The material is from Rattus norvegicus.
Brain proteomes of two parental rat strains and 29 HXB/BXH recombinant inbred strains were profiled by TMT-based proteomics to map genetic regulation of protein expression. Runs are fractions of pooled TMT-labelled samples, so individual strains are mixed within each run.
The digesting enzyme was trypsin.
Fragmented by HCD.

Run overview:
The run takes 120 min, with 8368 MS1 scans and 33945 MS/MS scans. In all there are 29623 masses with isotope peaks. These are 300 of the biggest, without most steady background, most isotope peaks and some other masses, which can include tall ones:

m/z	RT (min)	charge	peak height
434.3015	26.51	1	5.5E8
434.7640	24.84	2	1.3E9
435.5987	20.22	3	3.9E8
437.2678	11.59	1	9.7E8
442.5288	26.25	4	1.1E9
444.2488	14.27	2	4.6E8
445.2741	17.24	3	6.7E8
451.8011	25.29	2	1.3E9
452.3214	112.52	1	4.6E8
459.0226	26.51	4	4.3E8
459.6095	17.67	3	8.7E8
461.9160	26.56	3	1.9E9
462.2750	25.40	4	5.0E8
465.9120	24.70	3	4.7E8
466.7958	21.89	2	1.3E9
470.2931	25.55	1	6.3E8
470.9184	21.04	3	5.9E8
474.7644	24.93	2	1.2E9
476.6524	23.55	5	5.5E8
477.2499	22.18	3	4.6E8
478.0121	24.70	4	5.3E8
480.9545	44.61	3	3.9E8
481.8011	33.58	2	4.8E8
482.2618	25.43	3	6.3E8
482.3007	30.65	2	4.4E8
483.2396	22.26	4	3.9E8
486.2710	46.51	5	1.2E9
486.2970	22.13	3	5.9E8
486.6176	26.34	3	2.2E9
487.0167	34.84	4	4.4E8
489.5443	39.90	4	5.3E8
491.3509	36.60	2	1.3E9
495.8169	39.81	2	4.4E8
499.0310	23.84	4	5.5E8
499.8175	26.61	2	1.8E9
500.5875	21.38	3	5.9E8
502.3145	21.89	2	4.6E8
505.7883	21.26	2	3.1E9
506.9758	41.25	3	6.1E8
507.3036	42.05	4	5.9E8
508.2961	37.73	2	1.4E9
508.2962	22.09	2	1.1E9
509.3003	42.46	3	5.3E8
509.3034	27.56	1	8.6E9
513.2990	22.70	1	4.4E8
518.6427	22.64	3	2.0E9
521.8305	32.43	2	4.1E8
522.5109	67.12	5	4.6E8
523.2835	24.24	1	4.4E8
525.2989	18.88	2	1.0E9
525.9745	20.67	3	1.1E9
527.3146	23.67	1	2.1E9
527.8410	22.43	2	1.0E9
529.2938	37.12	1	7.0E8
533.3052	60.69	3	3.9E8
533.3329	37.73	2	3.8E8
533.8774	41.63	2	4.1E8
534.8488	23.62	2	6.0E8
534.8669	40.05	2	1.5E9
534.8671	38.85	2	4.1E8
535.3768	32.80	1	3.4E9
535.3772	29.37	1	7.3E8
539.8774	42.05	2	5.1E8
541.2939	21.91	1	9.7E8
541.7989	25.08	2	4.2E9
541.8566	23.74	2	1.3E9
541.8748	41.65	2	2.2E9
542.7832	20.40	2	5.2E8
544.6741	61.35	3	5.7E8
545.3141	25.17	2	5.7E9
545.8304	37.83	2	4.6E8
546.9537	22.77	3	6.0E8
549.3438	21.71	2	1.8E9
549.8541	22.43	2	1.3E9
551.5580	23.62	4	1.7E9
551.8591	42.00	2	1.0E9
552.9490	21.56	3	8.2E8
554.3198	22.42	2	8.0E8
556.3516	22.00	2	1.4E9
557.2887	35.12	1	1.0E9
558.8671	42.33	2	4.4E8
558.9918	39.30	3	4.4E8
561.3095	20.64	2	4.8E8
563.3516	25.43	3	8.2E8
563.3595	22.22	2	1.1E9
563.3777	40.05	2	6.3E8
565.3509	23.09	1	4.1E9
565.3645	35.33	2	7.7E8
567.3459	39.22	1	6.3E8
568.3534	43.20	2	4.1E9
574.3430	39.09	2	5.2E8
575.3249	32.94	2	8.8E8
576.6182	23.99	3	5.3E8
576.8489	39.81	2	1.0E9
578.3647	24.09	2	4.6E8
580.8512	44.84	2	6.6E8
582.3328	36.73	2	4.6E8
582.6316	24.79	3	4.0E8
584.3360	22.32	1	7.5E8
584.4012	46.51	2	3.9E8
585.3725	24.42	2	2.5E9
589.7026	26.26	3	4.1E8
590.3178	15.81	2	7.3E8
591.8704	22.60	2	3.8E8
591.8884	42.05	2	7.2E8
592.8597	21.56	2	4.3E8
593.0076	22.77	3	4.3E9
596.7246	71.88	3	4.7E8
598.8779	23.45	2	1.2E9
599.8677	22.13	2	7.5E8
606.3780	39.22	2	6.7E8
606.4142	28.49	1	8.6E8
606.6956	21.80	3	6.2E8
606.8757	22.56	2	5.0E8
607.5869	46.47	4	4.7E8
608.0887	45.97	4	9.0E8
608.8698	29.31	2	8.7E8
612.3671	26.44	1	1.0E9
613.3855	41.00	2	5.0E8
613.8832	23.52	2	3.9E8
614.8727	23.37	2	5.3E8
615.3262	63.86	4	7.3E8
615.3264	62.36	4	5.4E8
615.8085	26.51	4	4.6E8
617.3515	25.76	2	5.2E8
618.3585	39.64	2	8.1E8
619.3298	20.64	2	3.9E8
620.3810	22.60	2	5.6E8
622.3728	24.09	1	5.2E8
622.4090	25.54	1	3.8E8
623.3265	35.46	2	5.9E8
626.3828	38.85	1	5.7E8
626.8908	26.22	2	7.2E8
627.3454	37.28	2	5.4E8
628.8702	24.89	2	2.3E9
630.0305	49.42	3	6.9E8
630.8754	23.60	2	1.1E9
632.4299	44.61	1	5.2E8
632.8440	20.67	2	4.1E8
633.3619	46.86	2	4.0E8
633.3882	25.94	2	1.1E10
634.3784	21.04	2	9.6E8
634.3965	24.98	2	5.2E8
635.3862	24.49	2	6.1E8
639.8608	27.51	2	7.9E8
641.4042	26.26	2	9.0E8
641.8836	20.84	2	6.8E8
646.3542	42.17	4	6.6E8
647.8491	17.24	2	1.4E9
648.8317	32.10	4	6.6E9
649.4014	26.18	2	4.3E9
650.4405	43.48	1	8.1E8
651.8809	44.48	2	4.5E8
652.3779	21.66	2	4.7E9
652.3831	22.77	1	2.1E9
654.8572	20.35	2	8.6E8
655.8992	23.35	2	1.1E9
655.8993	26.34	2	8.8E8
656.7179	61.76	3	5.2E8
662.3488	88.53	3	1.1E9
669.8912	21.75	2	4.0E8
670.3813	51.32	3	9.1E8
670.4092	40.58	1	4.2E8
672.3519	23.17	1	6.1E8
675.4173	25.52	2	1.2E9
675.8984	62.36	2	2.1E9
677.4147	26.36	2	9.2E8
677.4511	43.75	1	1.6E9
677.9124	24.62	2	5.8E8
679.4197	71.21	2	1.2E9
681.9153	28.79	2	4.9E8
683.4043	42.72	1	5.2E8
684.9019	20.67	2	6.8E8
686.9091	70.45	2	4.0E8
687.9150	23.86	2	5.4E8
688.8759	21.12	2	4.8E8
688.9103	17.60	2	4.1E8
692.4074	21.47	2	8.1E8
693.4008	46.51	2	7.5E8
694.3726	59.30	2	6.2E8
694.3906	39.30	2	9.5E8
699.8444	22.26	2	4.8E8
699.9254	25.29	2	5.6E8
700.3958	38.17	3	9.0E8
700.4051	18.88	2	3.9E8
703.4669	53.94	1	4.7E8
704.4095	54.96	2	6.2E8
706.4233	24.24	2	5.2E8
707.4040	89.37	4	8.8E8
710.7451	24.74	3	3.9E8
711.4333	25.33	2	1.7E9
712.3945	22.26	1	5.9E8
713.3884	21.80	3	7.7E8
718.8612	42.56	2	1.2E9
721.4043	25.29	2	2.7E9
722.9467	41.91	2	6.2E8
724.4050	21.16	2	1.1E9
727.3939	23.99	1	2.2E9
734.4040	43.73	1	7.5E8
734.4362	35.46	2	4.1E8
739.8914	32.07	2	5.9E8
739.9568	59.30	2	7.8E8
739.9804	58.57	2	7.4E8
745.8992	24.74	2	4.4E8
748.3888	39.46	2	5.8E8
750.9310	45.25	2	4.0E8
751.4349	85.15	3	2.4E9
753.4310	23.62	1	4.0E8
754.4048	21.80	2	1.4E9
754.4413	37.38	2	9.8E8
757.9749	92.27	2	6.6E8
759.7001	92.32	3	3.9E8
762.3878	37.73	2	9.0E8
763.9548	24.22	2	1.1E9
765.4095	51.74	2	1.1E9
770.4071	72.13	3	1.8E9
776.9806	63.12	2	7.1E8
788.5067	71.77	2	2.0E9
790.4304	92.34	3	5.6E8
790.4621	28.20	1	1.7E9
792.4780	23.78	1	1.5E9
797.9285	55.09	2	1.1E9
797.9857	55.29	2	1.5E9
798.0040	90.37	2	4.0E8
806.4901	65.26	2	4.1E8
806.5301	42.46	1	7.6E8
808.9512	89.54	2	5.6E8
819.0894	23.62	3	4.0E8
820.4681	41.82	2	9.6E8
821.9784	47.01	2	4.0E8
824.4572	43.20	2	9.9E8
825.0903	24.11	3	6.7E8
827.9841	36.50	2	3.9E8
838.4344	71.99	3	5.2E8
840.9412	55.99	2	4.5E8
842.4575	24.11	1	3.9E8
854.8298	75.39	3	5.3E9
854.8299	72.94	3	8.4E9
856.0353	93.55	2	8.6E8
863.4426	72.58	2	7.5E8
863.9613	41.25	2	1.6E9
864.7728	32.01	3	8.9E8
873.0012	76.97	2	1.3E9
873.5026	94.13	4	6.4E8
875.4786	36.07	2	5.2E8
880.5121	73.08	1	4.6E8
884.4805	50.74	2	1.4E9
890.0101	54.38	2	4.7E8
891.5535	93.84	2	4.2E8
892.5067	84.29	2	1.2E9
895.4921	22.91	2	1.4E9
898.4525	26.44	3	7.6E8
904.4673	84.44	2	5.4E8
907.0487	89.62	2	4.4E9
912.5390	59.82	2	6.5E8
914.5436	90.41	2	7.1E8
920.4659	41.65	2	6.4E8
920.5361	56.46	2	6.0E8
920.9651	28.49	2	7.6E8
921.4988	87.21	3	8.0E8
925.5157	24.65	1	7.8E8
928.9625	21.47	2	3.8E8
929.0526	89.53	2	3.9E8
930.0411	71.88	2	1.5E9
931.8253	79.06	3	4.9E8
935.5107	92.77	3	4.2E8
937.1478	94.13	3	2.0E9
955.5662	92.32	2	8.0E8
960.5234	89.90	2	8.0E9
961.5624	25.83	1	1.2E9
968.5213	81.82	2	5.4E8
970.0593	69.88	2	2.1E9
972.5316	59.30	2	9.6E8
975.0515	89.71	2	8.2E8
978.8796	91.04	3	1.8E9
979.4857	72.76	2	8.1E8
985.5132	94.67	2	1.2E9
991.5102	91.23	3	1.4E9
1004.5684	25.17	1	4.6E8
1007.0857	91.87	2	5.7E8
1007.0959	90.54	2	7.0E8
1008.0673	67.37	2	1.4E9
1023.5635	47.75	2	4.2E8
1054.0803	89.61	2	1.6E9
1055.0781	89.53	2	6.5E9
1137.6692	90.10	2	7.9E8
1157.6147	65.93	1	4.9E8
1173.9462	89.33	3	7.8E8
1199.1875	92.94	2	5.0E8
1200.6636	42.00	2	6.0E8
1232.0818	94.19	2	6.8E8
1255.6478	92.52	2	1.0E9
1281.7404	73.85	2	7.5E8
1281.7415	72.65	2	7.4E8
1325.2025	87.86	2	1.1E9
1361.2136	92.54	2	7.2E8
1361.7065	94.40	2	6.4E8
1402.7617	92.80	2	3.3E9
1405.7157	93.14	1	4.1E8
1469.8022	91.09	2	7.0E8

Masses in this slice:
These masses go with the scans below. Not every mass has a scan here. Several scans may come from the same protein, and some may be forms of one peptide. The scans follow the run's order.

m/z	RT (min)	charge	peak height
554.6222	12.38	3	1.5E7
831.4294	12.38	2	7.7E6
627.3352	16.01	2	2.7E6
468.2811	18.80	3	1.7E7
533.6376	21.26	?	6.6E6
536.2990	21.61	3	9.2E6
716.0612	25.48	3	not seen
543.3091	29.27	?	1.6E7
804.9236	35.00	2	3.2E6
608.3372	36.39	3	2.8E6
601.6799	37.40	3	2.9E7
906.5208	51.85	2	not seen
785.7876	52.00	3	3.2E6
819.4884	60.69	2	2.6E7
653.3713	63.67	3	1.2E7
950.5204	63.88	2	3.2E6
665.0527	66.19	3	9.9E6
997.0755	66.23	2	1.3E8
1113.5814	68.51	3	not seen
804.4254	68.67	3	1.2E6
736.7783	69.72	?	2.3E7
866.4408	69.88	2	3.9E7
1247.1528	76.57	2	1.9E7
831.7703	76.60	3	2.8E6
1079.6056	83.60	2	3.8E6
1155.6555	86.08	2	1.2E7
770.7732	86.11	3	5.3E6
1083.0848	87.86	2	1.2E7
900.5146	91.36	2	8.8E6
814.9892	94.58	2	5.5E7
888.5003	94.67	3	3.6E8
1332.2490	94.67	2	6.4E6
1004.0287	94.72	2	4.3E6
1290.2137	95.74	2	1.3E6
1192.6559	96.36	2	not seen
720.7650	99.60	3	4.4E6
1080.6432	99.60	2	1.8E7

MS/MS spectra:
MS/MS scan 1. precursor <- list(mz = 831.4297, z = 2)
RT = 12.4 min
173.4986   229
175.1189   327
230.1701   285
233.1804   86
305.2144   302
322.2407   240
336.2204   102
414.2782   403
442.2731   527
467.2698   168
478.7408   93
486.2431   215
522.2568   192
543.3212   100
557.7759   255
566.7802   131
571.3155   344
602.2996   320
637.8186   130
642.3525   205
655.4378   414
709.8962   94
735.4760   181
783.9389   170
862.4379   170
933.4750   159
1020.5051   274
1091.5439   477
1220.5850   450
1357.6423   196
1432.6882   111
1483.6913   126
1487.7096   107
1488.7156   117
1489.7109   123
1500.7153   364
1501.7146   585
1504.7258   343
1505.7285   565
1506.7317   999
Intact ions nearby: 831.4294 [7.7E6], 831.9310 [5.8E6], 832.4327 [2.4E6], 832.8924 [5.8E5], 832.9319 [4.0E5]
Shortlist:
1) (tmtpro)-HEASASSSAAAAAAR, 99%
Protein: Protein bassoon (Bsn, O88778)
Peak annotations:
y1 175.1189
intact tag 305.2144
a1 414.2782
b1 442.2731
b7-H2O²⁺ 478.7408
b8-H2O²⁺ 522.2568
a2 543.3212
b9-H2O²⁺ 557.7759
b9²⁺ 566.7802
b2 571.3155
b10²⁺ 602.2996
b11²⁺ 637.8186
b3 642.3525
y10 862.4379
y11 933.4750
y12 1020.5051
y13 1091.5439
y14 1220.5850

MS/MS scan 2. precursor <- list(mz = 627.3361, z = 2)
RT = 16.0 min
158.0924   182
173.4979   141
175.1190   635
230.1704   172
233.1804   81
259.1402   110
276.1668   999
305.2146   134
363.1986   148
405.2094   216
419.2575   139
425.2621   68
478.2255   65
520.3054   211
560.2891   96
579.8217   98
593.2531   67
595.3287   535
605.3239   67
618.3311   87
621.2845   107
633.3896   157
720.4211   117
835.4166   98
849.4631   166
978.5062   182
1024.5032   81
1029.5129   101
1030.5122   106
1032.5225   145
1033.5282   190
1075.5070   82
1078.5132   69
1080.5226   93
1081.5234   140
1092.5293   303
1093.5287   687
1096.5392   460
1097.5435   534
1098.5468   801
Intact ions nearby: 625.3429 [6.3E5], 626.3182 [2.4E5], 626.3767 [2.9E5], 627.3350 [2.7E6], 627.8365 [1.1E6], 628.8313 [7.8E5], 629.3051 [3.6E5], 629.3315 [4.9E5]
Shortlist:
1) (tmtpro)-NTLSEETR, 99%
Protein: Golgin B1 (Golgb1, G3V6A8)
Peak annotations:
y1-NH3 158.0924
y1 175.1190
y2-NH3 259.1402
y2 276.1668
intact tag 305.2146
y3 405.2094
b1 419.2575
b2 520.3054
prec-H2O²⁺ 618.3311
y5 621.2845
b3 633.3896
b4 720.4211
y7 835.4166
b5 849.4631
b6 978.5062

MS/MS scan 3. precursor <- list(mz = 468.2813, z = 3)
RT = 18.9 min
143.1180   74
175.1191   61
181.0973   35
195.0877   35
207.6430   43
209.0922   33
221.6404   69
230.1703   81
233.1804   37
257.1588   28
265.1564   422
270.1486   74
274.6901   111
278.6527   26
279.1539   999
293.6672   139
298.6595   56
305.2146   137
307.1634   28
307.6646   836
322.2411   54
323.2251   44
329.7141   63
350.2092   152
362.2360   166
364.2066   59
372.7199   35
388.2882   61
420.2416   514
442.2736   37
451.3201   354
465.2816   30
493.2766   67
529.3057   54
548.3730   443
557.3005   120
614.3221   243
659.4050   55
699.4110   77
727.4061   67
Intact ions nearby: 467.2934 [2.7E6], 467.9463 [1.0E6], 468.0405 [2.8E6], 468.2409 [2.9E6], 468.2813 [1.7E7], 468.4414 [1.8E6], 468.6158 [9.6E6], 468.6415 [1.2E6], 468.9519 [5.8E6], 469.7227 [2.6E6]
Shortlist:
1) (tmtpro)-DHGLQPK(tmtpro), 98%
Protein: Solute carrier organic anion transporter family member 1C1 (Slco1c1, Q9EPZ7)
Peak annotations:
HG internal 195.0877
b2-H2O²⁺ 270.1486
y2²⁺ 274.6901
b2²⁺ 279.1539
b3-H2O²⁺ 298.6595
intact tag 305.2146
b3²⁺ 307.6646
b4²⁺ 364.2066
b1 420.2416
y1 451.3201
a2 529.3057
y2 548.3730
b2 557.3005
b3 614.3221
y3-NH3 659.4050
a4 699.4110
b4 727.4061

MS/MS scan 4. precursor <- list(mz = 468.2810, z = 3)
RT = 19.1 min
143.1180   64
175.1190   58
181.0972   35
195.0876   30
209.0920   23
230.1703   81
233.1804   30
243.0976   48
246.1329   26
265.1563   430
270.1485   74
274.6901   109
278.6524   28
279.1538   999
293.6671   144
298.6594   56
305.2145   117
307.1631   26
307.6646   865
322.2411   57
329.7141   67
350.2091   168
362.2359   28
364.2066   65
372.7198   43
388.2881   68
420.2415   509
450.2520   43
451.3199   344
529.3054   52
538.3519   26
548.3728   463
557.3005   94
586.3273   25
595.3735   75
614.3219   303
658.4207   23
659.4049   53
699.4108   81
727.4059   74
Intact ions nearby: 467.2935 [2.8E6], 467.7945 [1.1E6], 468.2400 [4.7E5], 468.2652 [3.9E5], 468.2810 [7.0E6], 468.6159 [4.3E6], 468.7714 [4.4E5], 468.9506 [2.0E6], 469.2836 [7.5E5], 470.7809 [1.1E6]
The same precursor as scan 3 and at about the same time. Recurring here: scan 3's b2²⁺, b3, b3²⁺, b4, b4²⁺, y1, y2 and y2²⁺.
Shortlist:
1) (tmtpro)-DHGLQPK(tmtpro), 99%
Protein: Solute carrier organic anion transporter family member 1C1 (Slco1c1, Q9EPZ7)
Peak annotations:
HG internal 195.0876
b2-H2O²⁺ 270.1485
y2²⁺ 274.6901
b2²⁺ 279.1538
b3-H2O²⁺ 298.6594
intact tag 305.2145
b3²⁺ 307.6646
b4²⁺ 364.2066
b1 420.2415
y1 451.3199
a2 529.3054
y2 548.3728
b2 557.3005
a3 586.3273
b3 614.3219
y3-H2O 658.4207
y3-NH3 659.4049
a4 699.4108
b4 727.4059

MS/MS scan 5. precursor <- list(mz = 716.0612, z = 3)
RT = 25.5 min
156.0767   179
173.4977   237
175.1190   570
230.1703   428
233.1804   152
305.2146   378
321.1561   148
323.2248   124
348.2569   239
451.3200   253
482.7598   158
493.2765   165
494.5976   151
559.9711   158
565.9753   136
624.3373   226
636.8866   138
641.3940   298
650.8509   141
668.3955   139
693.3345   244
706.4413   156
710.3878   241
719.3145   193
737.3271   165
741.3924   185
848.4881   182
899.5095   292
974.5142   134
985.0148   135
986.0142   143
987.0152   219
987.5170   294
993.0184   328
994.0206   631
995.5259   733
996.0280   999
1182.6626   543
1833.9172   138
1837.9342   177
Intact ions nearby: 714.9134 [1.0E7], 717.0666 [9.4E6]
Shortlist:
1) (tmtpro)-NTSSNRPVSPHLTIYR, 90%
Protein: Succinate dehydrogenase cytochrome b560 subunit, mitochondrial (Sdhc, F7FI92)
Peak annotations:
y1 175.1190
intact tag 305.2146
y2-NH3 321.1561
b6²⁺ 482.7598
b9²⁺ 624.3373
prec-NH3³⁺ 710.3878
b11²⁺ 741.3924
y7 899.5095
y10 1182.6626

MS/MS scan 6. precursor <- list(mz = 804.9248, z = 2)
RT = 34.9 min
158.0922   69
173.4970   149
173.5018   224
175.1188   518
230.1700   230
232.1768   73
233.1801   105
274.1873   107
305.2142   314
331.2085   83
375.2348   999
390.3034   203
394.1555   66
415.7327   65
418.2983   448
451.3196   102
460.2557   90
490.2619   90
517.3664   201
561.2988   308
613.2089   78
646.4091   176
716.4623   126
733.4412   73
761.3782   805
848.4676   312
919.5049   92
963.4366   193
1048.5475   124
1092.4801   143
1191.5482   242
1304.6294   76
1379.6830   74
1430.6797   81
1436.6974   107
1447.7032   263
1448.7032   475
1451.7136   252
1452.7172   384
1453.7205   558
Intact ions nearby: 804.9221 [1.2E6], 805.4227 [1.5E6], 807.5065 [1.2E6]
Shortlist:
1) (tmtpro)-LVESDAEADTVR, 99%
Protein: Crooked neck-like protein 1 (Crnkl1, P63155)
Peak annotations:
y1-NH3 158.0922
y1 175.1188
y2 274.1873
intact tag 305.2142
y3 375.2348
a1 390.3034
b1 418.2983
y4 490.2619
b2 517.3664
y5 561.2988
b3 646.4091
b4 733.4412
y7 761.3782
b5 848.4676
b6 919.5049
y9 963.4366
b7 1048.5475
y10 1092.4801
y11 1191.5482

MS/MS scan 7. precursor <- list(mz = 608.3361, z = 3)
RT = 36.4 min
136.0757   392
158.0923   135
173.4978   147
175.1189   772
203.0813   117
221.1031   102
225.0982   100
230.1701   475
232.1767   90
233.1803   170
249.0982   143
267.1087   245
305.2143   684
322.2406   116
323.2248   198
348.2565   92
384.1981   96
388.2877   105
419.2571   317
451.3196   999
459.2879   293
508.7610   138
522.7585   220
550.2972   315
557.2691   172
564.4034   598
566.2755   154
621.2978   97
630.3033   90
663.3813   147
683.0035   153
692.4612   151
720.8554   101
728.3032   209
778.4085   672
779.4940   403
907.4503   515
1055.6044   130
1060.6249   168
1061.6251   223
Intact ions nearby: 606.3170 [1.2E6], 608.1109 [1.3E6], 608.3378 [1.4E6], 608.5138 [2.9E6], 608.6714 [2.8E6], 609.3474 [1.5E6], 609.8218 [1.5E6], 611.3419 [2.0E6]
Shortlist:
1) (tmtpro)-NMIDEHSQLK(tmtpro), 99%
Protein: Triple functional domain protein (Trio, F1M0Z1)
Peak annotations:
HS internal 225.0982
EH-H2O internal 249.0982
EH internal 267.1087
intact tag 305.2143
b1 419.2571
y1 451.3196
b6²⁺ 522.7585
b2 550.2972
b7-H2O²⁺ 557.2691
y2 564.4034
b7²⁺ 566.2755
b8-H2O²⁺ 621.2978
b8²⁺ 630.3033
b3 663.3813
y3 692.4612
b4 778.4085
y4 779.4940
b5 907.4503

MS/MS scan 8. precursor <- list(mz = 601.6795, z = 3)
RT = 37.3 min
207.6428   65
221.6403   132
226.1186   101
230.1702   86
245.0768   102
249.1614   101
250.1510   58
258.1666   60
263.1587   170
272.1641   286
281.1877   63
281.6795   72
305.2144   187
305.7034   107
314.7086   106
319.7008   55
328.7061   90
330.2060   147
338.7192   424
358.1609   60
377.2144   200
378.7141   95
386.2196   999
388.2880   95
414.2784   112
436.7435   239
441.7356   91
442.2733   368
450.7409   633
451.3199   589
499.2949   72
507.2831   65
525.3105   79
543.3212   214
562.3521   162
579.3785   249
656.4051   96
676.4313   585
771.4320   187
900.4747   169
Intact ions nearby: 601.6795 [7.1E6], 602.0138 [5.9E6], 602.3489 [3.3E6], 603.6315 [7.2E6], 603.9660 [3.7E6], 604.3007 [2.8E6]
Shortlist:
1) (tmtpro)-HTLDELNPQK(tmtpro), 99%
Protein: 5'-AMP-activated protein kinase catalytic subunit alpha-1 (Prkaa1, P54645)
Peak annotations:
b1²⁺ 221.6403
PQ internal 226.1186
DE internal 245.0768
b2-H2O²⁺ 263.1587
b2²⁺ 272.1641
y2-NH3²⁺ 281.6795
intact tag 305.2144
b3-H2O²⁺ 319.7008
b3²⁺ 328.7061
y3-NH3²⁺ 330.2060
y3²⁺ 338.7192
LDE internal 358.1609
b4-H2O²⁺ 377.2144
b4²⁺ 386.2196
a1 414.2784
b5-H2O²⁺ 441.7356
b1 442.2733
b5²⁺ 450.7409
y1 451.3199
b6²⁺ 507.2831
b2-H2O 525.3105
b2 543.3212
y2-NH3 562.3521
y2 579.3785
b3 656.4051
y3 676.4313
b4 771.4320
b5 900.4747

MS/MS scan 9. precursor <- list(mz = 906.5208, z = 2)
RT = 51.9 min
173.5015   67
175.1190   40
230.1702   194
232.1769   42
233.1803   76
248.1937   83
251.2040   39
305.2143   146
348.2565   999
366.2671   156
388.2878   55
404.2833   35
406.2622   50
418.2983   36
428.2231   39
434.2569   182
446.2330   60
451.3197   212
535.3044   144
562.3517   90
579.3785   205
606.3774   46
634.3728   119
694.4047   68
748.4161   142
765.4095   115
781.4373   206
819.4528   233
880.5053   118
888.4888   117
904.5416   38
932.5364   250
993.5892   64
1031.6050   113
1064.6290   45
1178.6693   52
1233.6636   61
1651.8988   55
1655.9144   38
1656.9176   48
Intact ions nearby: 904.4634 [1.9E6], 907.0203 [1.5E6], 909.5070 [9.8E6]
Shortlist:
1) (tmtpro)-ETVNALVSDQK(tmtpro), 99%
Protein: Lysine-specific demethylase (Kdm3b, A0A8I5ZXX2)
Peak annotations:
intact tag 305.2143
a1 406.2622
b1 434.2569
y1 451.3197
b2 535.3044
y2-NH3 562.3517
y2 579.3785
a3 606.3774
b3 634.3728
y3 694.4047
b4 748.4161
y4 781.4373
b5 819.4528
y5 880.5053
a6 904.5416
b6 932.5364
y6 993.5892
b7 1031.6050
y7 1064.6290
y8 1178.6693
b9 1233.6636

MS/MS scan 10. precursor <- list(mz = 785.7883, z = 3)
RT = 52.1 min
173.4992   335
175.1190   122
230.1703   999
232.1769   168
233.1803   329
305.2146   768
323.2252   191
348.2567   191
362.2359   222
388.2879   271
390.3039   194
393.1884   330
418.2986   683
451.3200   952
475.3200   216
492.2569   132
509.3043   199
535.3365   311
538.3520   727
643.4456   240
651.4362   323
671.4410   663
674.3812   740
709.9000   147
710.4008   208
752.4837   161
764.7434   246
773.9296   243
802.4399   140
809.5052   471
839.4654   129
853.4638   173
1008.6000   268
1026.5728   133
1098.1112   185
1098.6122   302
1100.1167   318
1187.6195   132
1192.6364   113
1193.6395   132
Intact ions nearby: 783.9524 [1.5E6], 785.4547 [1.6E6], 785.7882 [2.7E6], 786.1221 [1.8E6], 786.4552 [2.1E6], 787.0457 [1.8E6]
Shortlist:
1) (tmtpro)-GFK(tmtpro)GAYDAQGTLSK(tmtpro), 99%
Protein: Myelin basic protein (Mbp, P02688)
Peak annotations:
intact tag 305.2146
b1 362.2359
y1 451.3200
b2 509.3043
b5²⁺ 535.3365
y2 538.3520
y3 651.4362
b7²⁺ 674.3812
b8²⁺ 709.9000
b8²⁺ iso1 710.4008
y4 752.4837
b9²⁺ 773.9296
b10²⁺ 802.4399
y5 809.5052
y7 1008.6000

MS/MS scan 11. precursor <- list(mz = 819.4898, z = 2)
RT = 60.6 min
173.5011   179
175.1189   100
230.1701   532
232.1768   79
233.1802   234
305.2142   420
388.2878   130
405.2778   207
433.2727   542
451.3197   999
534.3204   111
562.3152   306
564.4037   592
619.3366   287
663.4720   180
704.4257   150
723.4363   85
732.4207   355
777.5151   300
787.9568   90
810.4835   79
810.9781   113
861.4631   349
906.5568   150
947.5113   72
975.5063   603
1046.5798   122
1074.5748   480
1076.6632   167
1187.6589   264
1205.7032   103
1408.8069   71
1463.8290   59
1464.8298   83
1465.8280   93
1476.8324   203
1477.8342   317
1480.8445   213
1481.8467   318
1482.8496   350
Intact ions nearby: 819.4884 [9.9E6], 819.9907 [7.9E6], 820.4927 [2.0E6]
Shortlist:
1) (tmtpro)-QEGLENVLK(tmtpro), 99%
Protein: Junction plakoglobin (Jup, Q6P0K8)
Peak annotations:
intact tag 305.2142
a1 405.2778
b1 433.2727
y1 451.3197
a2 534.3204
b2 562.3152
y2 564.4037
b3 619.3366
y3 663.4720
a4 704.4257
b4 732.4207
y4 777.5151
prec-H2O²⁺ 810.4835
prec-NH3²⁺ 810.9781
b5 861.4631
y5 906.5568
a6 947.5113
b6 975.5063
a7 1046.5798
b7 1074.5748
y7 1076.6632
b8 1187.6589
y8 1205.7032

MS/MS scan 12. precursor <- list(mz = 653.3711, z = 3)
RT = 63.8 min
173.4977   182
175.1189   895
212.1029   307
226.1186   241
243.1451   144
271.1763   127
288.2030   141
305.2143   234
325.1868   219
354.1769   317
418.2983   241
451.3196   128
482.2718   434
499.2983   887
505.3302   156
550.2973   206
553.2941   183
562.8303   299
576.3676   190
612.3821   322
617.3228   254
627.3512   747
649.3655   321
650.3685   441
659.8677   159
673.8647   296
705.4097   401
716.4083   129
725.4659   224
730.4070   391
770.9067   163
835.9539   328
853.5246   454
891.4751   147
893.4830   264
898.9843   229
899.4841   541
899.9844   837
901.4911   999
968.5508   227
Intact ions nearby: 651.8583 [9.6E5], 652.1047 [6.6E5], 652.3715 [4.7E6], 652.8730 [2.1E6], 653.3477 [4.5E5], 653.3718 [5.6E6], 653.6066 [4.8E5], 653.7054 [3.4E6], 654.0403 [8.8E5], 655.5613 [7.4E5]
Shortlist:
1) (tmtpro)-LSAEERDQLLPNLR, 99%
Protein: Pterin-4-alpha-carbinolamine dehydratase (Pcbd1, P61459)
Peak annotations:
y1 175.1189
PN internal 212.1029
y2-NH3 271.1763
y2 288.2030
intact tag 305.2143
LPN internal 325.1868
b1 418.2983
y4-NH3 482.2718
y4 499.2983
b2 505.3302
b7²⁺ 553.2941
y9²⁺ 562.8303
b3 576.3676
y5 612.3821
b8²⁺ 617.3228
y10²⁺ 627.3512
b9²⁺ 673.8647
b4 705.4097
y6 725.4659
b10²⁺ 730.4070
y13²⁺ 770.9067
b12²⁺ 835.9539
y7 853.5246
y8 968.5508

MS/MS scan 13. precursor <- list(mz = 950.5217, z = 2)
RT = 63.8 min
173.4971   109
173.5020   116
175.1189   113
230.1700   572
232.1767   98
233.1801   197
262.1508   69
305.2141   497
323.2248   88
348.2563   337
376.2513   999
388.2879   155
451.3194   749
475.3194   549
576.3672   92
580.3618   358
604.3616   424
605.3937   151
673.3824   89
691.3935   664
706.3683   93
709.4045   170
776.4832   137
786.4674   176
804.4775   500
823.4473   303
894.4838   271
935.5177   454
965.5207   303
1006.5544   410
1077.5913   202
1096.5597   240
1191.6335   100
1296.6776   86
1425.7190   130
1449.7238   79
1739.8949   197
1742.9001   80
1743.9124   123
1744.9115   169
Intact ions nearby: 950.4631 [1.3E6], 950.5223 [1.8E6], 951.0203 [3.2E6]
Shortlist:
1) (tmtpro)-AVESLMAANEEK(tmtpro), 99%
Protein: PPFIA binding protein 1 (Ppfibp1, A0A8I6ATF2)
Peak annotations:
intact tag 305.2141
a1 348.2563
b1 376.2513
y1 451.3194
b2 475.3194
a3 576.3672
y2 580.3618
b3 604.3616
b4-H2O 673.3824
b4 691.3935
y3 709.4045
a5 776.4832
b5-H2O 786.4674
b5 804.4775
y4 823.4473
y5 894.4838
b6 935.5177
y6 965.5207
b7 1006.5544
b8 1077.5913
y7 1096.5597
b9 1191.6335
y9 1296.6776
y10 1425.7190
b11 1449.7238

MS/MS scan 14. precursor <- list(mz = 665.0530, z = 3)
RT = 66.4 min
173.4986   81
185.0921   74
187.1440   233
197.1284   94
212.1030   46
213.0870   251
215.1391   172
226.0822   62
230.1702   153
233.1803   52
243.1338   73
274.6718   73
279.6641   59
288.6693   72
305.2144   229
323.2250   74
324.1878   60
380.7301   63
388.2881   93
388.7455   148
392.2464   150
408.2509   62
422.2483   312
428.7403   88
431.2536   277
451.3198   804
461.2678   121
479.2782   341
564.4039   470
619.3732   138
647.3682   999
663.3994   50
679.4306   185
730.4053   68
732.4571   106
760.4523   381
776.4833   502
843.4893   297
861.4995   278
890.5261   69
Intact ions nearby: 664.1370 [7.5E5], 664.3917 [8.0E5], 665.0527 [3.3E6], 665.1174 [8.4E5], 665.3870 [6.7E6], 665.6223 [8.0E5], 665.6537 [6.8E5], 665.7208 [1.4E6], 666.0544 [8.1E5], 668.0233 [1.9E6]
Shortlist:
1) (tmtpro)-SSPAITLENPDIK(tmtpro), 99%
Protein: NADH-cytochrome b5 reductase 3 (Cyb5r3, P20070)
Peak annotations:
SP internal 185.0921
IT-CO internal 187.1440
IT-H2O internal 197.1284
NP internal 212.1030
PD internal 213.0870
IT internal 215.1391
LE internal 243.1338
intact tag 305.2144
y4²⁺ 388.7455
b1 392.2464
y1 451.3198
b2-H2O 461.2678
b2 479.2782
y2 564.4039
a4 619.3732
b4 647.3682
y3 679.4306
a5 732.4571
b5 760.4523
y4 776.4833
b6-H2O 843.4893
b6 861.4995
y5 890.5261

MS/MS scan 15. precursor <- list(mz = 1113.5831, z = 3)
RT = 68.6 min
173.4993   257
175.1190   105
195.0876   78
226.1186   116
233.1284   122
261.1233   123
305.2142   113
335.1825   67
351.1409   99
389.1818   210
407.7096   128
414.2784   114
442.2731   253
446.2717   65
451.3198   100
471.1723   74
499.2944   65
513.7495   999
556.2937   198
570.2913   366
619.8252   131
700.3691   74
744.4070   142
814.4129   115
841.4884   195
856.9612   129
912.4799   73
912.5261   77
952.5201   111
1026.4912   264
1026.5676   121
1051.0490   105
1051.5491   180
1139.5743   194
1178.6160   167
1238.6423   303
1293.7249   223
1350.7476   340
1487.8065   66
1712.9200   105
Shortlist:
1) (tmtpro)-HGGGSGGPDLVPYQPQHGPGLNAPQGLASLR, 99%
Protein: Protein bassoon (Bsn, O88778)
Peak annotations:
y1 175.1190
HG internal 195.0876
QP internal 226.1186
PY-CO internal 233.1284
PY internal 261.1233
intact tag 305.2142
PYQ internal 389.1818
b7²⁺ 407.7096
a1 414.2784
b1 442.2731
y4 446.2717
b2 499.2944
b9²⁺ 513.7495
b10²⁺ 570.2913
b11²⁺ 619.8252
b5 700.3691
y15²⁺ 744.4070
b7 814.4129
y8 841.4884
y17²⁺ 856.9612
y18-NH3²⁺ 912.4799
y9 912.5261
b9 1026.4912
y10 1026.5676
y20²⁺ 1051.0490
y20²⁺ iso1 1051.5491
b10 1139.5743
b11 1238.6423
y13 1293.7249
y14 1350.7476
y15 1487.8065
y17 1712.9200

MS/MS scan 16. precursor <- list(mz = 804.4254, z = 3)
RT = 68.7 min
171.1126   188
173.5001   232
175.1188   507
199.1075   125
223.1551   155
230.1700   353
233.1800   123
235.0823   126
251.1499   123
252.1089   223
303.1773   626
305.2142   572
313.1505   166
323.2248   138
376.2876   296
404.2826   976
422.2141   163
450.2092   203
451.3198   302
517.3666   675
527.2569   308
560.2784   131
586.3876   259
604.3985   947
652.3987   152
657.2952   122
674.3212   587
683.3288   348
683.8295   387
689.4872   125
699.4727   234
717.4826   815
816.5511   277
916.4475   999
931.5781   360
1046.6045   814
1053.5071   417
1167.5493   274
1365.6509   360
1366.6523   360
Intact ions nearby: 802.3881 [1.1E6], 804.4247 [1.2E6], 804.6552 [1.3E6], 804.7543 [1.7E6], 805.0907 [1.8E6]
Shortlist:
1) (tmtpro)-VLSLVDDPTNHIENQEQR, 90%
Protein: Large ribosomal subunit protein mL37 (Mrpl37, Q6AXT0)
Peak annotations:
PT-CO internal 171.1126
y1 175.1188
PT internal 199.1075
HI-CO internal 223.1551
HI internal 251.1499
NH internal 252.1089
y2 303.1773
intact tag 305.2142
PTN internal 313.1505
a1 376.2876
b1 404.2826
y7-NH3²⁺ 450.2092
b2 517.3666
y8²⁺ 527.2569
y4 560.2784
b3-H2O 586.3876
b3 604.3985
y5-NH3 657.2952
y5 674.3212
y11²⁺ 683.3288
y11²⁺ iso1 683.8295
a4 689.4872
b4-H2O 699.4727
b4 717.4826
b5 816.5511
y7 916.4475
b6 931.5781
b7 1046.6045
y8 1053.5071
y9 1167.5493
y11 1365.6509
y11 iso1 1366.6523

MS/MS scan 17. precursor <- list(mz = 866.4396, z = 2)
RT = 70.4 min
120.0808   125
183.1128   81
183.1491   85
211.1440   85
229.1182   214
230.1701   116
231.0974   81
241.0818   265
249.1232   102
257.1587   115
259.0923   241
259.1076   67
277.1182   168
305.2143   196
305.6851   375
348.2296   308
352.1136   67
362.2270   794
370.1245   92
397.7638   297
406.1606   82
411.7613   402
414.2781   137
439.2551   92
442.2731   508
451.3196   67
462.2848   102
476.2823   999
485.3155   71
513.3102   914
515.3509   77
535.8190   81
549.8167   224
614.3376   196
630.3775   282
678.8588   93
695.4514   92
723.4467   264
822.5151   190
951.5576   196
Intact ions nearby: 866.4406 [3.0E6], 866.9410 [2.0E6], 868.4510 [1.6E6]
Shortlist:
1) (tmtpro)-HAPLVEFEEEEV, 99%
Protein: Methylcrotonoyl-CoA carboxylase subunit alpha, mitochondrial (Mccc1, Q5I0C3)
Peak annotations:
immonium F 120.0808
PL-CO internal 183.1491
PL internal 211.1440
y2-H2O 229.1182
EE-CO internal 231.0974
EE-H2O internal 241.0818
EF-CO internal 249.1232
EE internal 259.0923
EF-H2O internal 259.1076
EF internal 277.1182
intact tag 305.2143
EFE internal 406.1606
a1 414.2781
PLVE internal 439.2551
b1 442.2731
b6²⁺ 476.2823
a2 485.3155
b2 513.3102
b7²⁺ 549.8167
b8²⁺ 614.3376
b9²⁺ 678.8588
a4 695.4514
b4 723.4467
b5 822.5151
b6 951.5576

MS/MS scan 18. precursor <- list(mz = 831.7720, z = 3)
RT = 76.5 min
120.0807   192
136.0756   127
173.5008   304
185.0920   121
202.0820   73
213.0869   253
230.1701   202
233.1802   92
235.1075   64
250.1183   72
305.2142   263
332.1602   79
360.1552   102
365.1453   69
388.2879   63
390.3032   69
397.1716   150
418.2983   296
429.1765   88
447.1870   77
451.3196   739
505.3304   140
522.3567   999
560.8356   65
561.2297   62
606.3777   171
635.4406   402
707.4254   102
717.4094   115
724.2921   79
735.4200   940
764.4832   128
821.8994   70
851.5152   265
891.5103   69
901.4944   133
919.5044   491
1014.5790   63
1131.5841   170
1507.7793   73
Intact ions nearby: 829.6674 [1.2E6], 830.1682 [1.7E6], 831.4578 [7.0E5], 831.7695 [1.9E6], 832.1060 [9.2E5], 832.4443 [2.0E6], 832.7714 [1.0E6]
Shortlist:
1) (tmtpro)-LSTEPSPDFSNYSEIAK(tmtpro), 99%
Protein: Reticulon-4 (Rtn4, Q9JK11)
Peak annotations:
immonium F 120.0807
immonium Y 136.0756
PS internal 185.0920
SN internal 202.0820
PD internal 213.0869
FS internal 235.1075
intact tag 305.2142
PDF internal 360.1552
SNY internal 365.1453
a1 390.3032
PSPD internal 397.1716
b1 418.2983
SPDF internal 447.1870
y1 451.3196
b2 505.3304
y2 522.3567
PDFSN internal 561.2297
b3 606.3777
y3 635.4406
a4 707.4254
b4-H2O 717.4094
PDFSNY internal 724.2921
b4 735.4200
y4 764.4832
y5 851.5152
a6 891.5103
b6-H2O 901.4944
b6 919.5044
y6 1014.5790
b8 1131.5841

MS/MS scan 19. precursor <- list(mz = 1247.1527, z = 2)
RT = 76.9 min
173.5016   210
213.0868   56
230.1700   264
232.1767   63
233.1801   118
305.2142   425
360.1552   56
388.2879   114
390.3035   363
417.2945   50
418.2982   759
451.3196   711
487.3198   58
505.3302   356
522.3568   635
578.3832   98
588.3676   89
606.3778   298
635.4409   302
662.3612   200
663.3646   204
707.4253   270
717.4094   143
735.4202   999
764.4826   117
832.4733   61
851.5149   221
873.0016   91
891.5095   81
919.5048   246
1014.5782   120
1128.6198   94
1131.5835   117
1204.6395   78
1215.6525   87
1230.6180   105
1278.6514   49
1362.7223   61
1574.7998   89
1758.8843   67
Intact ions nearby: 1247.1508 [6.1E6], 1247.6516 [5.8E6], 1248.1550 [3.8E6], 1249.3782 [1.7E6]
The same neutral mass as scan 18, in a different charge state and at about the same time. Shared peaks include scan 18's b6, b8, y1, y2, y3, y4, y5 and y6.
Shortlist:
1) (tmtpro)-LSTEPSPDFSNYSEIAK(tmtpro), 99%
Protein: Reticulon-4 (Rtn4, Q9JK11)
Peak annotations:
PD internal 213.0868
intact tag 305.2142
PDF internal 360.1552
a1 390.3035
b1 418.2982
y1 451.3196
b2-H2O 487.3198
b2 505.3302
y2 522.3568
a3 578.3832
b3-H2O 588.3676
b3 606.3778
y3 635.4409
a4 707.4253
b4-H2O 717.4094
b4 735.4202
y4 764.4826
b5 832.4733
y5 851.5149
a6 891.5095
b6 919.5048
y6 1014.5782
y7 1128.6198
b8 1131.5835
y8 1215.6525
b9 1278.6514
y9 1362.7223
y11 1574.7998
y13 1758.8843

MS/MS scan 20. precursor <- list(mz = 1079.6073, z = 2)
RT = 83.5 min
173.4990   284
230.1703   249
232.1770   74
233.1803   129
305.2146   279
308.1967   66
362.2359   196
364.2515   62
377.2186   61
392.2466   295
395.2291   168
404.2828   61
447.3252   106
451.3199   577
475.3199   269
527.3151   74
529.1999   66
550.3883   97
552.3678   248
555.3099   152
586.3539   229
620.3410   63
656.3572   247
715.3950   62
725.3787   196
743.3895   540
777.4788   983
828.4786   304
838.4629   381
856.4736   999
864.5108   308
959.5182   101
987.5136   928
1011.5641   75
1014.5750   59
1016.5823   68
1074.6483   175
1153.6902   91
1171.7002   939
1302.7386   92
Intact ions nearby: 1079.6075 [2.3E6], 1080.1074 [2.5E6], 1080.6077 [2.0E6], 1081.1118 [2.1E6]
Shortlist:
1) (tmtpro)-SYTSLMPPLSPQTK(tmtpro), 99%
Protein: Ras association (RalGDS/AF-6) and pleckstrin homology domains 1 (Raph1, A0A8I6A272)
Peak annotations:
intact tag 305.2146
PPL internal 308.1967
a1 364.2515
b1 392.2466
PPLS internal 395.2291
y1 451.3199
a2 527.3151
y2 552.3678
b2 555.3099
y8²⁺ 586.3539
PPLSPQ internal 620.3410
b3 656.3572
a4 715.3950
b4-H2O 725.3787
b4 743.3895
y4 777.4788
a5 828.4786
b5-H2O 838.4629
b5 856.4736
y5 864.5108
a6 959.5182
b6 987.5136
y7 1074.6483
y8-H2O 1153.6902
y8 1171.7002
y9 1302.7386

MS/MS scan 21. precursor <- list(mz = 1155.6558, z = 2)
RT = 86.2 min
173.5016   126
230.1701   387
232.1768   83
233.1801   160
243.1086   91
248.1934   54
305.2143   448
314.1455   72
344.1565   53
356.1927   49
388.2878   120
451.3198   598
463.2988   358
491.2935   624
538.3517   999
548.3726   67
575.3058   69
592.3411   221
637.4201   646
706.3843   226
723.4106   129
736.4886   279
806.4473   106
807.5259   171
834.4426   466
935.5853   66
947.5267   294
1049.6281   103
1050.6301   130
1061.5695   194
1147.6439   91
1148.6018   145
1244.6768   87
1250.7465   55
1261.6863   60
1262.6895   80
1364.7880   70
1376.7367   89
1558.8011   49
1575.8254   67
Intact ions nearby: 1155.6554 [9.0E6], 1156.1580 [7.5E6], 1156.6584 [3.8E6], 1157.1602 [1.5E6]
Shortlist:
1) (tmtpro)-WTNQLNSLNQAVVSK(tmtpro), 99%
Protein: COP9 signalosome complex subunit 2 (Cops2, P61203)
Peak annotations:
NQ internal 243.1086
intact tag 305.2143
NQA internal 314.1455
TNQ internal 344.1565
NQL internal 356.1927
y1 451.3198
a1 463.2988
b1 491.2935
y2 538.3517
b2 592.3411
y3 637.4201
b3 706.3843
y4 736.4886
a4 806.4473
y5 807.5259
b4 834.4426
y6 935.5853
b5 947.5267
y7 1049.6281
y7 iso1 1050.6301
b6 1061.5695
b7 1148.6018
b8 1261.6863
b8 iso1 1262.6895

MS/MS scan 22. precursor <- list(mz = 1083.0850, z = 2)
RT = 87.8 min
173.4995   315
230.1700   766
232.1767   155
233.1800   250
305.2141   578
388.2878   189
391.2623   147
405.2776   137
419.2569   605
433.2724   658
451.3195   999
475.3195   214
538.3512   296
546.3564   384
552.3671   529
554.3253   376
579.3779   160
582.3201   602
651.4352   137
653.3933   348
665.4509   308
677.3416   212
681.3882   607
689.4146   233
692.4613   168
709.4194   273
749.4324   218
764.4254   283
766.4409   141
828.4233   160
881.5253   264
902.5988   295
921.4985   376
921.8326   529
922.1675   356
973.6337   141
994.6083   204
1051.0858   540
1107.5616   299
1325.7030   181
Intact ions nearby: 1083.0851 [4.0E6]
Shortlist:
1) (tmtpro)-NYVM(ox)IDDISELTK(tmtpro), 99%
Protein: Protein bassoon (Bsn, O88778)
Peak annotations:
intact tag 305.2141
a1 391.2623
b1 419.2569
y1 451.3195
y2 552.3671
a2 554.3253
b2 582.3201
a3 653.3933
y3 665.4509
b3 681.3882
b4-CH4SO 764.4254
b4 828.4233
y5 881.5253
y6 994.6083
prec-CH4SO²⁺ 1051.0858
b7-CH4SO 1107.5616

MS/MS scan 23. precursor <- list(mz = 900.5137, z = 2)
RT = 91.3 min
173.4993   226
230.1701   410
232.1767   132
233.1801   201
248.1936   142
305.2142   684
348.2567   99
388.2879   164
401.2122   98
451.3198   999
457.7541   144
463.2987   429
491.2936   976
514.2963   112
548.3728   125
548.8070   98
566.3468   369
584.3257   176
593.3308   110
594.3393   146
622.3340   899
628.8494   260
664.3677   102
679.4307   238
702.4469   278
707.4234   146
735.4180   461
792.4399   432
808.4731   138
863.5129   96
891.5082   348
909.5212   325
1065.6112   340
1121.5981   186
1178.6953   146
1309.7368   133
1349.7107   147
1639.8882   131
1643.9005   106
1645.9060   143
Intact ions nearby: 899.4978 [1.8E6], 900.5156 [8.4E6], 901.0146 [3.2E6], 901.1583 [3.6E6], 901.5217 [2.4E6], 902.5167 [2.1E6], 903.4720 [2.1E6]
Shortlist:
1) (tmtpro)-WMIGVTEIDK(tmtpro), 99%
Protein: 1-acyl-sn-glycerol-3-phosphate acyltransferase delta (Agpat4, Q924S1)
Peak annotations:
intact tag 305.2142
y1 451.3198
a1 463.2987
b1 491.2936
y2 566.3468
a2 594.3393
b2 622.3340
y3 679.4307
a3 707.4234
b3 735.4180
b4 792.4399
y4 808.4731
a5 863.5129
b5 891.5082
y5 909.5212
y7 1065.6112
b7 1121.5981
y8 1178.6953
y9 1309.7368
b9 1349.7107

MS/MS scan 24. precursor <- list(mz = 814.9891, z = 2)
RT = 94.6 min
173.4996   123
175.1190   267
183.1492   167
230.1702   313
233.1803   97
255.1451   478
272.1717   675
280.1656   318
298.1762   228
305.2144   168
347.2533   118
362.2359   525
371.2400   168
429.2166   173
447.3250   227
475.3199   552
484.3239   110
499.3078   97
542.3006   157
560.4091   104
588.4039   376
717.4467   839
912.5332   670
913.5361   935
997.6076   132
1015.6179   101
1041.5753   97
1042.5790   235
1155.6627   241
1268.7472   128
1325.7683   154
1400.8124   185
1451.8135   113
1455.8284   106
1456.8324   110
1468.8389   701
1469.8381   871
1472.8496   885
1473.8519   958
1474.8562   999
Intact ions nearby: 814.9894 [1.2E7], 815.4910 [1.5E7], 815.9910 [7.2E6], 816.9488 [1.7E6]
Shortlist:
1) (tmtpro)-GLIEPISMIVPR, 99%
Protein: Coronin (Coro2b, F1LMV9)
Peak annotations:
y1 175.1190
y2-NH3 255.1451
y2 272.1717
PIS-H2O internal 280.1656
PIS internal 298.1762
intact tag 305.2144
b1 362.2359
y3 371.2400
PISM internal 429.2166
a2 447.3250
b2 475.3199
y4 484.3239
PISMI internal 542.3006
a3 560.4091
b3 588.4039
b4 717.4467
y8 912.5332
y9 1041.5753

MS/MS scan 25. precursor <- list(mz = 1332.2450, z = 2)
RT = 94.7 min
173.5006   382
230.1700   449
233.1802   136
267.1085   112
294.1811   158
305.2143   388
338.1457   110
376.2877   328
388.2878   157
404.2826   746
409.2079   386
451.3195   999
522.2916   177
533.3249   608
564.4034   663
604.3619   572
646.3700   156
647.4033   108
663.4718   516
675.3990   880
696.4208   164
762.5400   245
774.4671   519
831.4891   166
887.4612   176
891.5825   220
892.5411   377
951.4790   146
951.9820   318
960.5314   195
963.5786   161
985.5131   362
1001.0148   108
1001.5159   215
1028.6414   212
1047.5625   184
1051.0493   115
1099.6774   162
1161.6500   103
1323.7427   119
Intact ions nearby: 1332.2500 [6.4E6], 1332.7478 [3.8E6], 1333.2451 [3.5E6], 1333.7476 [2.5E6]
Shortlist:
1) (tmtpro)-VEAAVGESLFQEAHEVVLK(tmtpro), 99%
Protein: glutathione transferase (Gstt3, A0A8I6GKZ0)
Peak annotations:
HE internal 267.1085
intact tag 305.2143
EAH internal 338.1457
a1 376.2877
b1 404.2826
y1 451.3195
b2 533.3249
y2 564.4034
b3 604.3619
a4 647.4033
y3 663.4718
b4 675.3990
y4 762.5400
b5 774.4671
b6 831.4891
y5 891.5825
b15²⁺ 951.4790
b15²⁺ iso1 951.9820
b7 960.5314
b16²⁺ 1001.0148
b16²⁺ iso1 1001.5159
y6 1028.6414
b8 1047.5625
y7 1099.6774
prec-NH3²⁺ 1323.7427

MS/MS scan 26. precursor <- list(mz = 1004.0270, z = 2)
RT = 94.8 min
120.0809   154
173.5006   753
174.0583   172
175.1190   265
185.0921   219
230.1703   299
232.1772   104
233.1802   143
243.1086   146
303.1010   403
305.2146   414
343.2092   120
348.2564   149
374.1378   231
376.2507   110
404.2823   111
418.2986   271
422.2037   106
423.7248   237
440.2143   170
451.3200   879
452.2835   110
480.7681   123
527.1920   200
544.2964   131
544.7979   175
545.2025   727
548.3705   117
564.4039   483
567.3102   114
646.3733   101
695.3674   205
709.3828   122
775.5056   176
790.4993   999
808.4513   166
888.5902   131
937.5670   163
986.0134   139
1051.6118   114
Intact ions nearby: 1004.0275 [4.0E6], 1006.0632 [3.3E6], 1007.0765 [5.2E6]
Shortlist:
1) (ac)-MEANGLGLQNFPELK(tmtpro), 99%
Protein: Uroporphyrinogen decarboxylase (Urod, A0A9K3Y7K6)
Peak annotations:
immonium F 120.0809
b1 174.0583
QN internal 243.1086
b2 303.1010
intact tag 305.2146
b3 374.1378
y1 451.3200
b5-H2O 527.1920
b5 545.2025
y2 564.4039
y4 790.4993
y5 937.5670
y6 1051.6118

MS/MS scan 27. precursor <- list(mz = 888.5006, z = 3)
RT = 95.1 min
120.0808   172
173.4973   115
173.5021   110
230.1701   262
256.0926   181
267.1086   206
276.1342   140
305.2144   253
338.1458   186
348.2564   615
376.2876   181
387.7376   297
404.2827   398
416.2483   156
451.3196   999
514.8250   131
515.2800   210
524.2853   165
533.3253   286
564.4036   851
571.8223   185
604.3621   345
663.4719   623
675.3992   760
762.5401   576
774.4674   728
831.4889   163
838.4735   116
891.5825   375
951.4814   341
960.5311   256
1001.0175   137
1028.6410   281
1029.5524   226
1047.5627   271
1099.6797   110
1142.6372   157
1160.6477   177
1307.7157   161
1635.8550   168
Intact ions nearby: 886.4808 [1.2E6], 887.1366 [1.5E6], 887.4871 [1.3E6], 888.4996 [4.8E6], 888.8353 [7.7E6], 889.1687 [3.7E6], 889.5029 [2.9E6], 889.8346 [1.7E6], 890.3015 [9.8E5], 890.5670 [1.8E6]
The same neutral mass as scan 25, at another charge and at about the same time. The peaks in common include scan 25's b16²⁺, y1, y2, y3, y4, y5, y6 and y7.
Shortlist:
1) (tmtpro)-VEAAVGESLFQEAHEVVLK(tmtpro), 99%
Protein: glutathione transferase (Gstt3, A0A8I6GKZ0)
Peak annotations:
immonium F 120.0808
HE internal 267.1086
FQ internal 276.1342
intact tag 305.2144
EAH internal 338.1458
a1 376.2876
b1 404.2827
y1 451.3196
y6²⁺ 514.8250
b2 533.3253
y2 564.4036
b3 604.3621
y3 663.4719
b4 675.3992
y4 762.5401
b5 774.4674
b6 831.4889
y5 891.5825
b15²⁺ 951.4814
b7 960.5311
b16²⁺ 1001.0175
y6 1028.6410
b8-H2O 1029.5524
b8 1047.5627
y7 1099.6797
b9-H2O 1142.6372
b9 1160.6477
b10 1307.7157
b13 1635.8550

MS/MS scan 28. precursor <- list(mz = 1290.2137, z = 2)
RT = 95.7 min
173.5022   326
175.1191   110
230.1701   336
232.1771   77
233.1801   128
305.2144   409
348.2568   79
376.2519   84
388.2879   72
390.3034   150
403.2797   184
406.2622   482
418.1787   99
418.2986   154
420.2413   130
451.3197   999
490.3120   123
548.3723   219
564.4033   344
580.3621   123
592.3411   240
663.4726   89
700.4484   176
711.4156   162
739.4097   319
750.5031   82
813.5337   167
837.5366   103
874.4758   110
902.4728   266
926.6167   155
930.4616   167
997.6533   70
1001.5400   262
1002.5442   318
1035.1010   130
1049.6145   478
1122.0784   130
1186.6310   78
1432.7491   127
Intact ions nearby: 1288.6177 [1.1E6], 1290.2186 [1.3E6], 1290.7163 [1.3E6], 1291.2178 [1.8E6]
Shortlist:
1) (tmtpro)-TWFYVTTVEVPDSSVLK(tmtpro), 99%
Protein: DENN domain containing 10 (Dennd10, A0ABK0LUV8)
Peak annotations:
intact tag 305.2144
b1 406.2622
y1 451.3197
y2 564.4033
b2 592.3411
y3 663.4726
a3 711.4156
b3 739.4097
y4 750.5031
y5 837.5366
a4 874.4758
b4 902.4728
b5 1001.5400
b5 iso1 1002.5442
y7 1049.6145

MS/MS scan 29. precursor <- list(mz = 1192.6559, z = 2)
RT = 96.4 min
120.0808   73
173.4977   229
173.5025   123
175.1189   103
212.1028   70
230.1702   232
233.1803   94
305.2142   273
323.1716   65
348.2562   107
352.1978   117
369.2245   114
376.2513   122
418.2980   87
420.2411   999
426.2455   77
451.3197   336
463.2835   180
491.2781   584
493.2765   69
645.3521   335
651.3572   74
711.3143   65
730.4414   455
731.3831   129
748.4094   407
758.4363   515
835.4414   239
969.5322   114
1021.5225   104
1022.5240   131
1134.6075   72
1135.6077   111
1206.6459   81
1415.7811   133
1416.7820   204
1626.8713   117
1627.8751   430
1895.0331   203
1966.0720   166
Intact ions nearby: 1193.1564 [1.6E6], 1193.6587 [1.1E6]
Shortlist:
1) (tmtpro)-DAPGLPNPLALWSPPQGPPR, 99%
Protein: Beta-1,4 N-acetylgalactosaminyltransferase (B4galnt1, A0A8L2QP76)
Peak annotations:
y1 175.1189
PN internal 212.1028
intact tag 305.2142
PPQ internal 323.1716
y3-NH3 352.1978
y3 369.2245
b1 420.2411
y4 426.2455
a2 463.2835
b2 491.2781
PNPLA internal 493.2765
b4 645.3521
y6 651.3572
a5 730.4414
y7-NH3 731.3831
y7 748.4094
b5 758.4363
y8 835.4414
b7 969.5322
y9 1021.5225
y9 iso1 1022.5240
y10 1134.6075
y13 1415.7811
y13 iso1 1416.7820
y15 1626.8713

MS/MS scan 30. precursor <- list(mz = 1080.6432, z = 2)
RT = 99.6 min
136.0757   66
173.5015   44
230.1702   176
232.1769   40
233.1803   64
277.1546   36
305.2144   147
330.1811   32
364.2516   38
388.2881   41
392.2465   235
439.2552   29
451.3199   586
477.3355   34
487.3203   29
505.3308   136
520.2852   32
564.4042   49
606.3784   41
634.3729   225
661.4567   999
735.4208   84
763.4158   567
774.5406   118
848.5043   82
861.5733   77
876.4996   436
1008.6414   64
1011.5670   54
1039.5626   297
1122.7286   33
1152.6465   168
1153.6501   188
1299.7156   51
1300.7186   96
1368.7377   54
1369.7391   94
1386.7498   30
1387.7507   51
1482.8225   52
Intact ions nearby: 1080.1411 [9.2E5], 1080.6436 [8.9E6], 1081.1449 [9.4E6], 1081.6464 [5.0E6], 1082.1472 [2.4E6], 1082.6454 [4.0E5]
Shortlist:
1) (tmtpro)-SLEEIYLFSLPIK(tmtpro), 50%
2) (tmtpro)-SLEEIYLFSLPLK(tmtpro), 50%
Protein: Small ribosomal subunit protein uS5 (Rps2, P27952)
Peak annotations (top candidate):
immonium Y 136.0757
IY internal 277.1546
intact tag 305.2144
a1 364.2516
b1 392.2465
y1 451.3199
a2 477.3355
b2-H2O 487.3203
b2 505.3308
y2 564.4042
a3 606.3784
b3 634.3729
y3 661.4567
a4 735.4208
b4 763.4158
y4 774.5406
a5 848.5043
y5 861.5733
b5 876.4996
y6 1008.6414
a6 1011.5670
b6 1039.5626
b7 1152.6465
b7 iso1 1153.6501
b8 1299.7156
b9-H2O 1368.7377
b9 1386.7498
b9 iso1 1387.7507

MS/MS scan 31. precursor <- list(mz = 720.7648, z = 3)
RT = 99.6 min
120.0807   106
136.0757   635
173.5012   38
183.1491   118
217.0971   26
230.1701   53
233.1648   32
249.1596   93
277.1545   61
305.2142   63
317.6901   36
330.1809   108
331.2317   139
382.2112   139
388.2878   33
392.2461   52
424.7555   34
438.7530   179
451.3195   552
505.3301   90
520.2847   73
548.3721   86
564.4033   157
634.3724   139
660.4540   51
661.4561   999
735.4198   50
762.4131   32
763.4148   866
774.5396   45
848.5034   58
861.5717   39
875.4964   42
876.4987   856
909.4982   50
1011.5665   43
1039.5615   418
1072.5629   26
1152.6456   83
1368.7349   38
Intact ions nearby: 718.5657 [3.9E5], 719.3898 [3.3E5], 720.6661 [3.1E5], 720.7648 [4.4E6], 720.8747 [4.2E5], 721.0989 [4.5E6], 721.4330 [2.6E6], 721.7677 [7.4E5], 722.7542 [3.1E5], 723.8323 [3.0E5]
Shortlist:
1) (tmtpro)-SLEEIYLFSLPIK(tmtpro), 50%
2) (tmtpro)-SLEEIYLFSLPLK(tmtpro), 50%
Protein: Small ribosomal subunit protein uS5 (Rps2, P27952)
Peak annotations (top candidate):
immonium F 120.0807
immonium Y 136.0757
IY-CO internal 249.1596
IY internal 277.1545
intact tag 305.2142
y3²⁺ 331.2317
b1 392.2461
y1 451.3195
b2 505.3301
y2 564.4033
b3 634.3724
y3 661.4561
a4 735.4198
b4 763.4148
y4 774.5396
a5 848.5034
y5 861.5717
b5 876.4987
a6 1011.5665
b6 1039.5615
b7 1152.6456
b9-H2O 1368.7349

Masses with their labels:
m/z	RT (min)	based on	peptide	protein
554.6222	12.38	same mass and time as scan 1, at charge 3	(tmtpro)-HEASASSSAAAAAAR	Bsn
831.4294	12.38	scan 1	(tmtpro)-HEASASSSAAAAAAR	Bsn
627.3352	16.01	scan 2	(tmtpro)-NTLSEETR	Golgb1
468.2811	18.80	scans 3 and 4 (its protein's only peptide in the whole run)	(tmtpro)-DHGLQPK(tmtpro)	Slco1c1 (rests on one peptide)
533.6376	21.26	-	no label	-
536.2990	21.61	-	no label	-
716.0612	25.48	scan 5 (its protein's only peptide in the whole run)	(tmtpro)-NTSSNRPVSPHLTIYR	Sdhc (rests on one peptide)
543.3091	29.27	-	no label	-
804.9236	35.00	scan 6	(tmtpro)-LVESDAEADTVR	Crnkl1
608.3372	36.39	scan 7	(tmtpro)-NMIDEHSQLK(tmtpro)	Trio
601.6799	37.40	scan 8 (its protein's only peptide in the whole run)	(tmtpro)-HTLDELNPQK(tmtpro)	Prkaa1 (rests on one peptide)
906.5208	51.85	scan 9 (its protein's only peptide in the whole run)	(tmtpro)-ETVNALVSDQK(tmtpro)	Kdm3b (rests on one peptide)
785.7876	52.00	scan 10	(tmtpro)-GFK(tmtpro)GAYDAQGTLSK(tmtpro)	Mbp
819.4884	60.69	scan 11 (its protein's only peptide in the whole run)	(tmtpro)-QEGLENVLK(tmtpro)	Jup (rests on one peptide)
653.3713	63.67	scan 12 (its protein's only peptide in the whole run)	(tmtpro)-LSAEERDQLLPNLR	Pcbd1 (rests on one peptide)
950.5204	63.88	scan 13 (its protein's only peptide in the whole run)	(tmtpro)-AVESLMAANEEK(tmtpro)	Ppfibp1 (rests on one peptide)
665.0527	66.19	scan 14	(tmtpro)-SSPAITLENPDIK(tmtpro)	Cyb5r3
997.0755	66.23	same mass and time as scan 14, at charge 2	(tmtpro)-SSPAITLENPDIK(tmtpro)	Cyb5r3
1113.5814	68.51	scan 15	(tmtpro)-HGGGSGGPDLVPYQPQHGPGLNAPQGLASLR	Bsn
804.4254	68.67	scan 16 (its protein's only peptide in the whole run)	(tmtpro)-VLSLVDDPTNHIENQEQR	Mrpl37 (rests on one peptide)
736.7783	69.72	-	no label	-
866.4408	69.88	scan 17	(tmtpro)-HAPLVEFEEEEV	Mccc1
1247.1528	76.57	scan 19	(tmtpro)-LSTEPSPDFSNYSEIAK(tmtpro)	Rtn4
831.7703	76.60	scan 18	(tmtpro)-LSTEPSPDFSNYSEIAK(tmtpro)	Rtn4
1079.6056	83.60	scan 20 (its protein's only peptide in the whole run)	(tmtpro)-SYTSLMPPLSPQTK(tmtpro)	Raph1 (rests on one peptide)
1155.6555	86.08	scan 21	(tmtpro)-WTNQLNSLNQAVVSK(tmtpro)	Cops2
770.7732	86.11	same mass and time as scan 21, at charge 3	(tmtpro)-WTNQLNSLNQAVVSK(tmtpro)	Cops2
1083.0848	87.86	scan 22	(tmtpro)-NYVM(ox)IDDISELTK(tmtpro)	Bsn
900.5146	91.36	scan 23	(tmtpro)-WMIGVTEIDK(tmtpro)	Agpat4
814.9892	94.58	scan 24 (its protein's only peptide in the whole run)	(tmtpro)-GLIEPISMIVPR	Coro2b (rests on one peptide)
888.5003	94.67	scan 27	(tmtpro)-VEAAVGESLFQEAHEVVLK(tmtpro)	Gstt3
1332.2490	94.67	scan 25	(tmtpro)-VEAAVGESLFQEAHEVVLK(tmtpro)	Gstt3
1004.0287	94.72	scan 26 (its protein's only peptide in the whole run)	(ac)-MEANGLGLQNFPELK(tmtpro)	Urod (rests on one peptide)
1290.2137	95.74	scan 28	(tmtpro)-TWFYVTTVEVPDSSVLK(tmtpro)	Dennd10
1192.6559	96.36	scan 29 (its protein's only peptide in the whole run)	(tmtpro)-DAPGLPNPLALWSPPQGPPR	B4galnt1 (rests on one peptide)
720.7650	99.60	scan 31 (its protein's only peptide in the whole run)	(tmtpro)-SLEEIYLFSLPIK(tmtpro) (I or L uncertain)	Rps2 (rests on one peptide)
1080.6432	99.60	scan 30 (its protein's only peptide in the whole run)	(tmtpro)-SLEEIYLFSLPIK(tmtpro) (I or L uncertain)	Rps2 (rests on one peptide)

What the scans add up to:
- Scans 1, 15 and 22: 3 peptides of Protein bassoon (Bsn, O88778). These scans cover residues 2108-2138, 2639-2653 and 3224-3236 of its 3938 residues.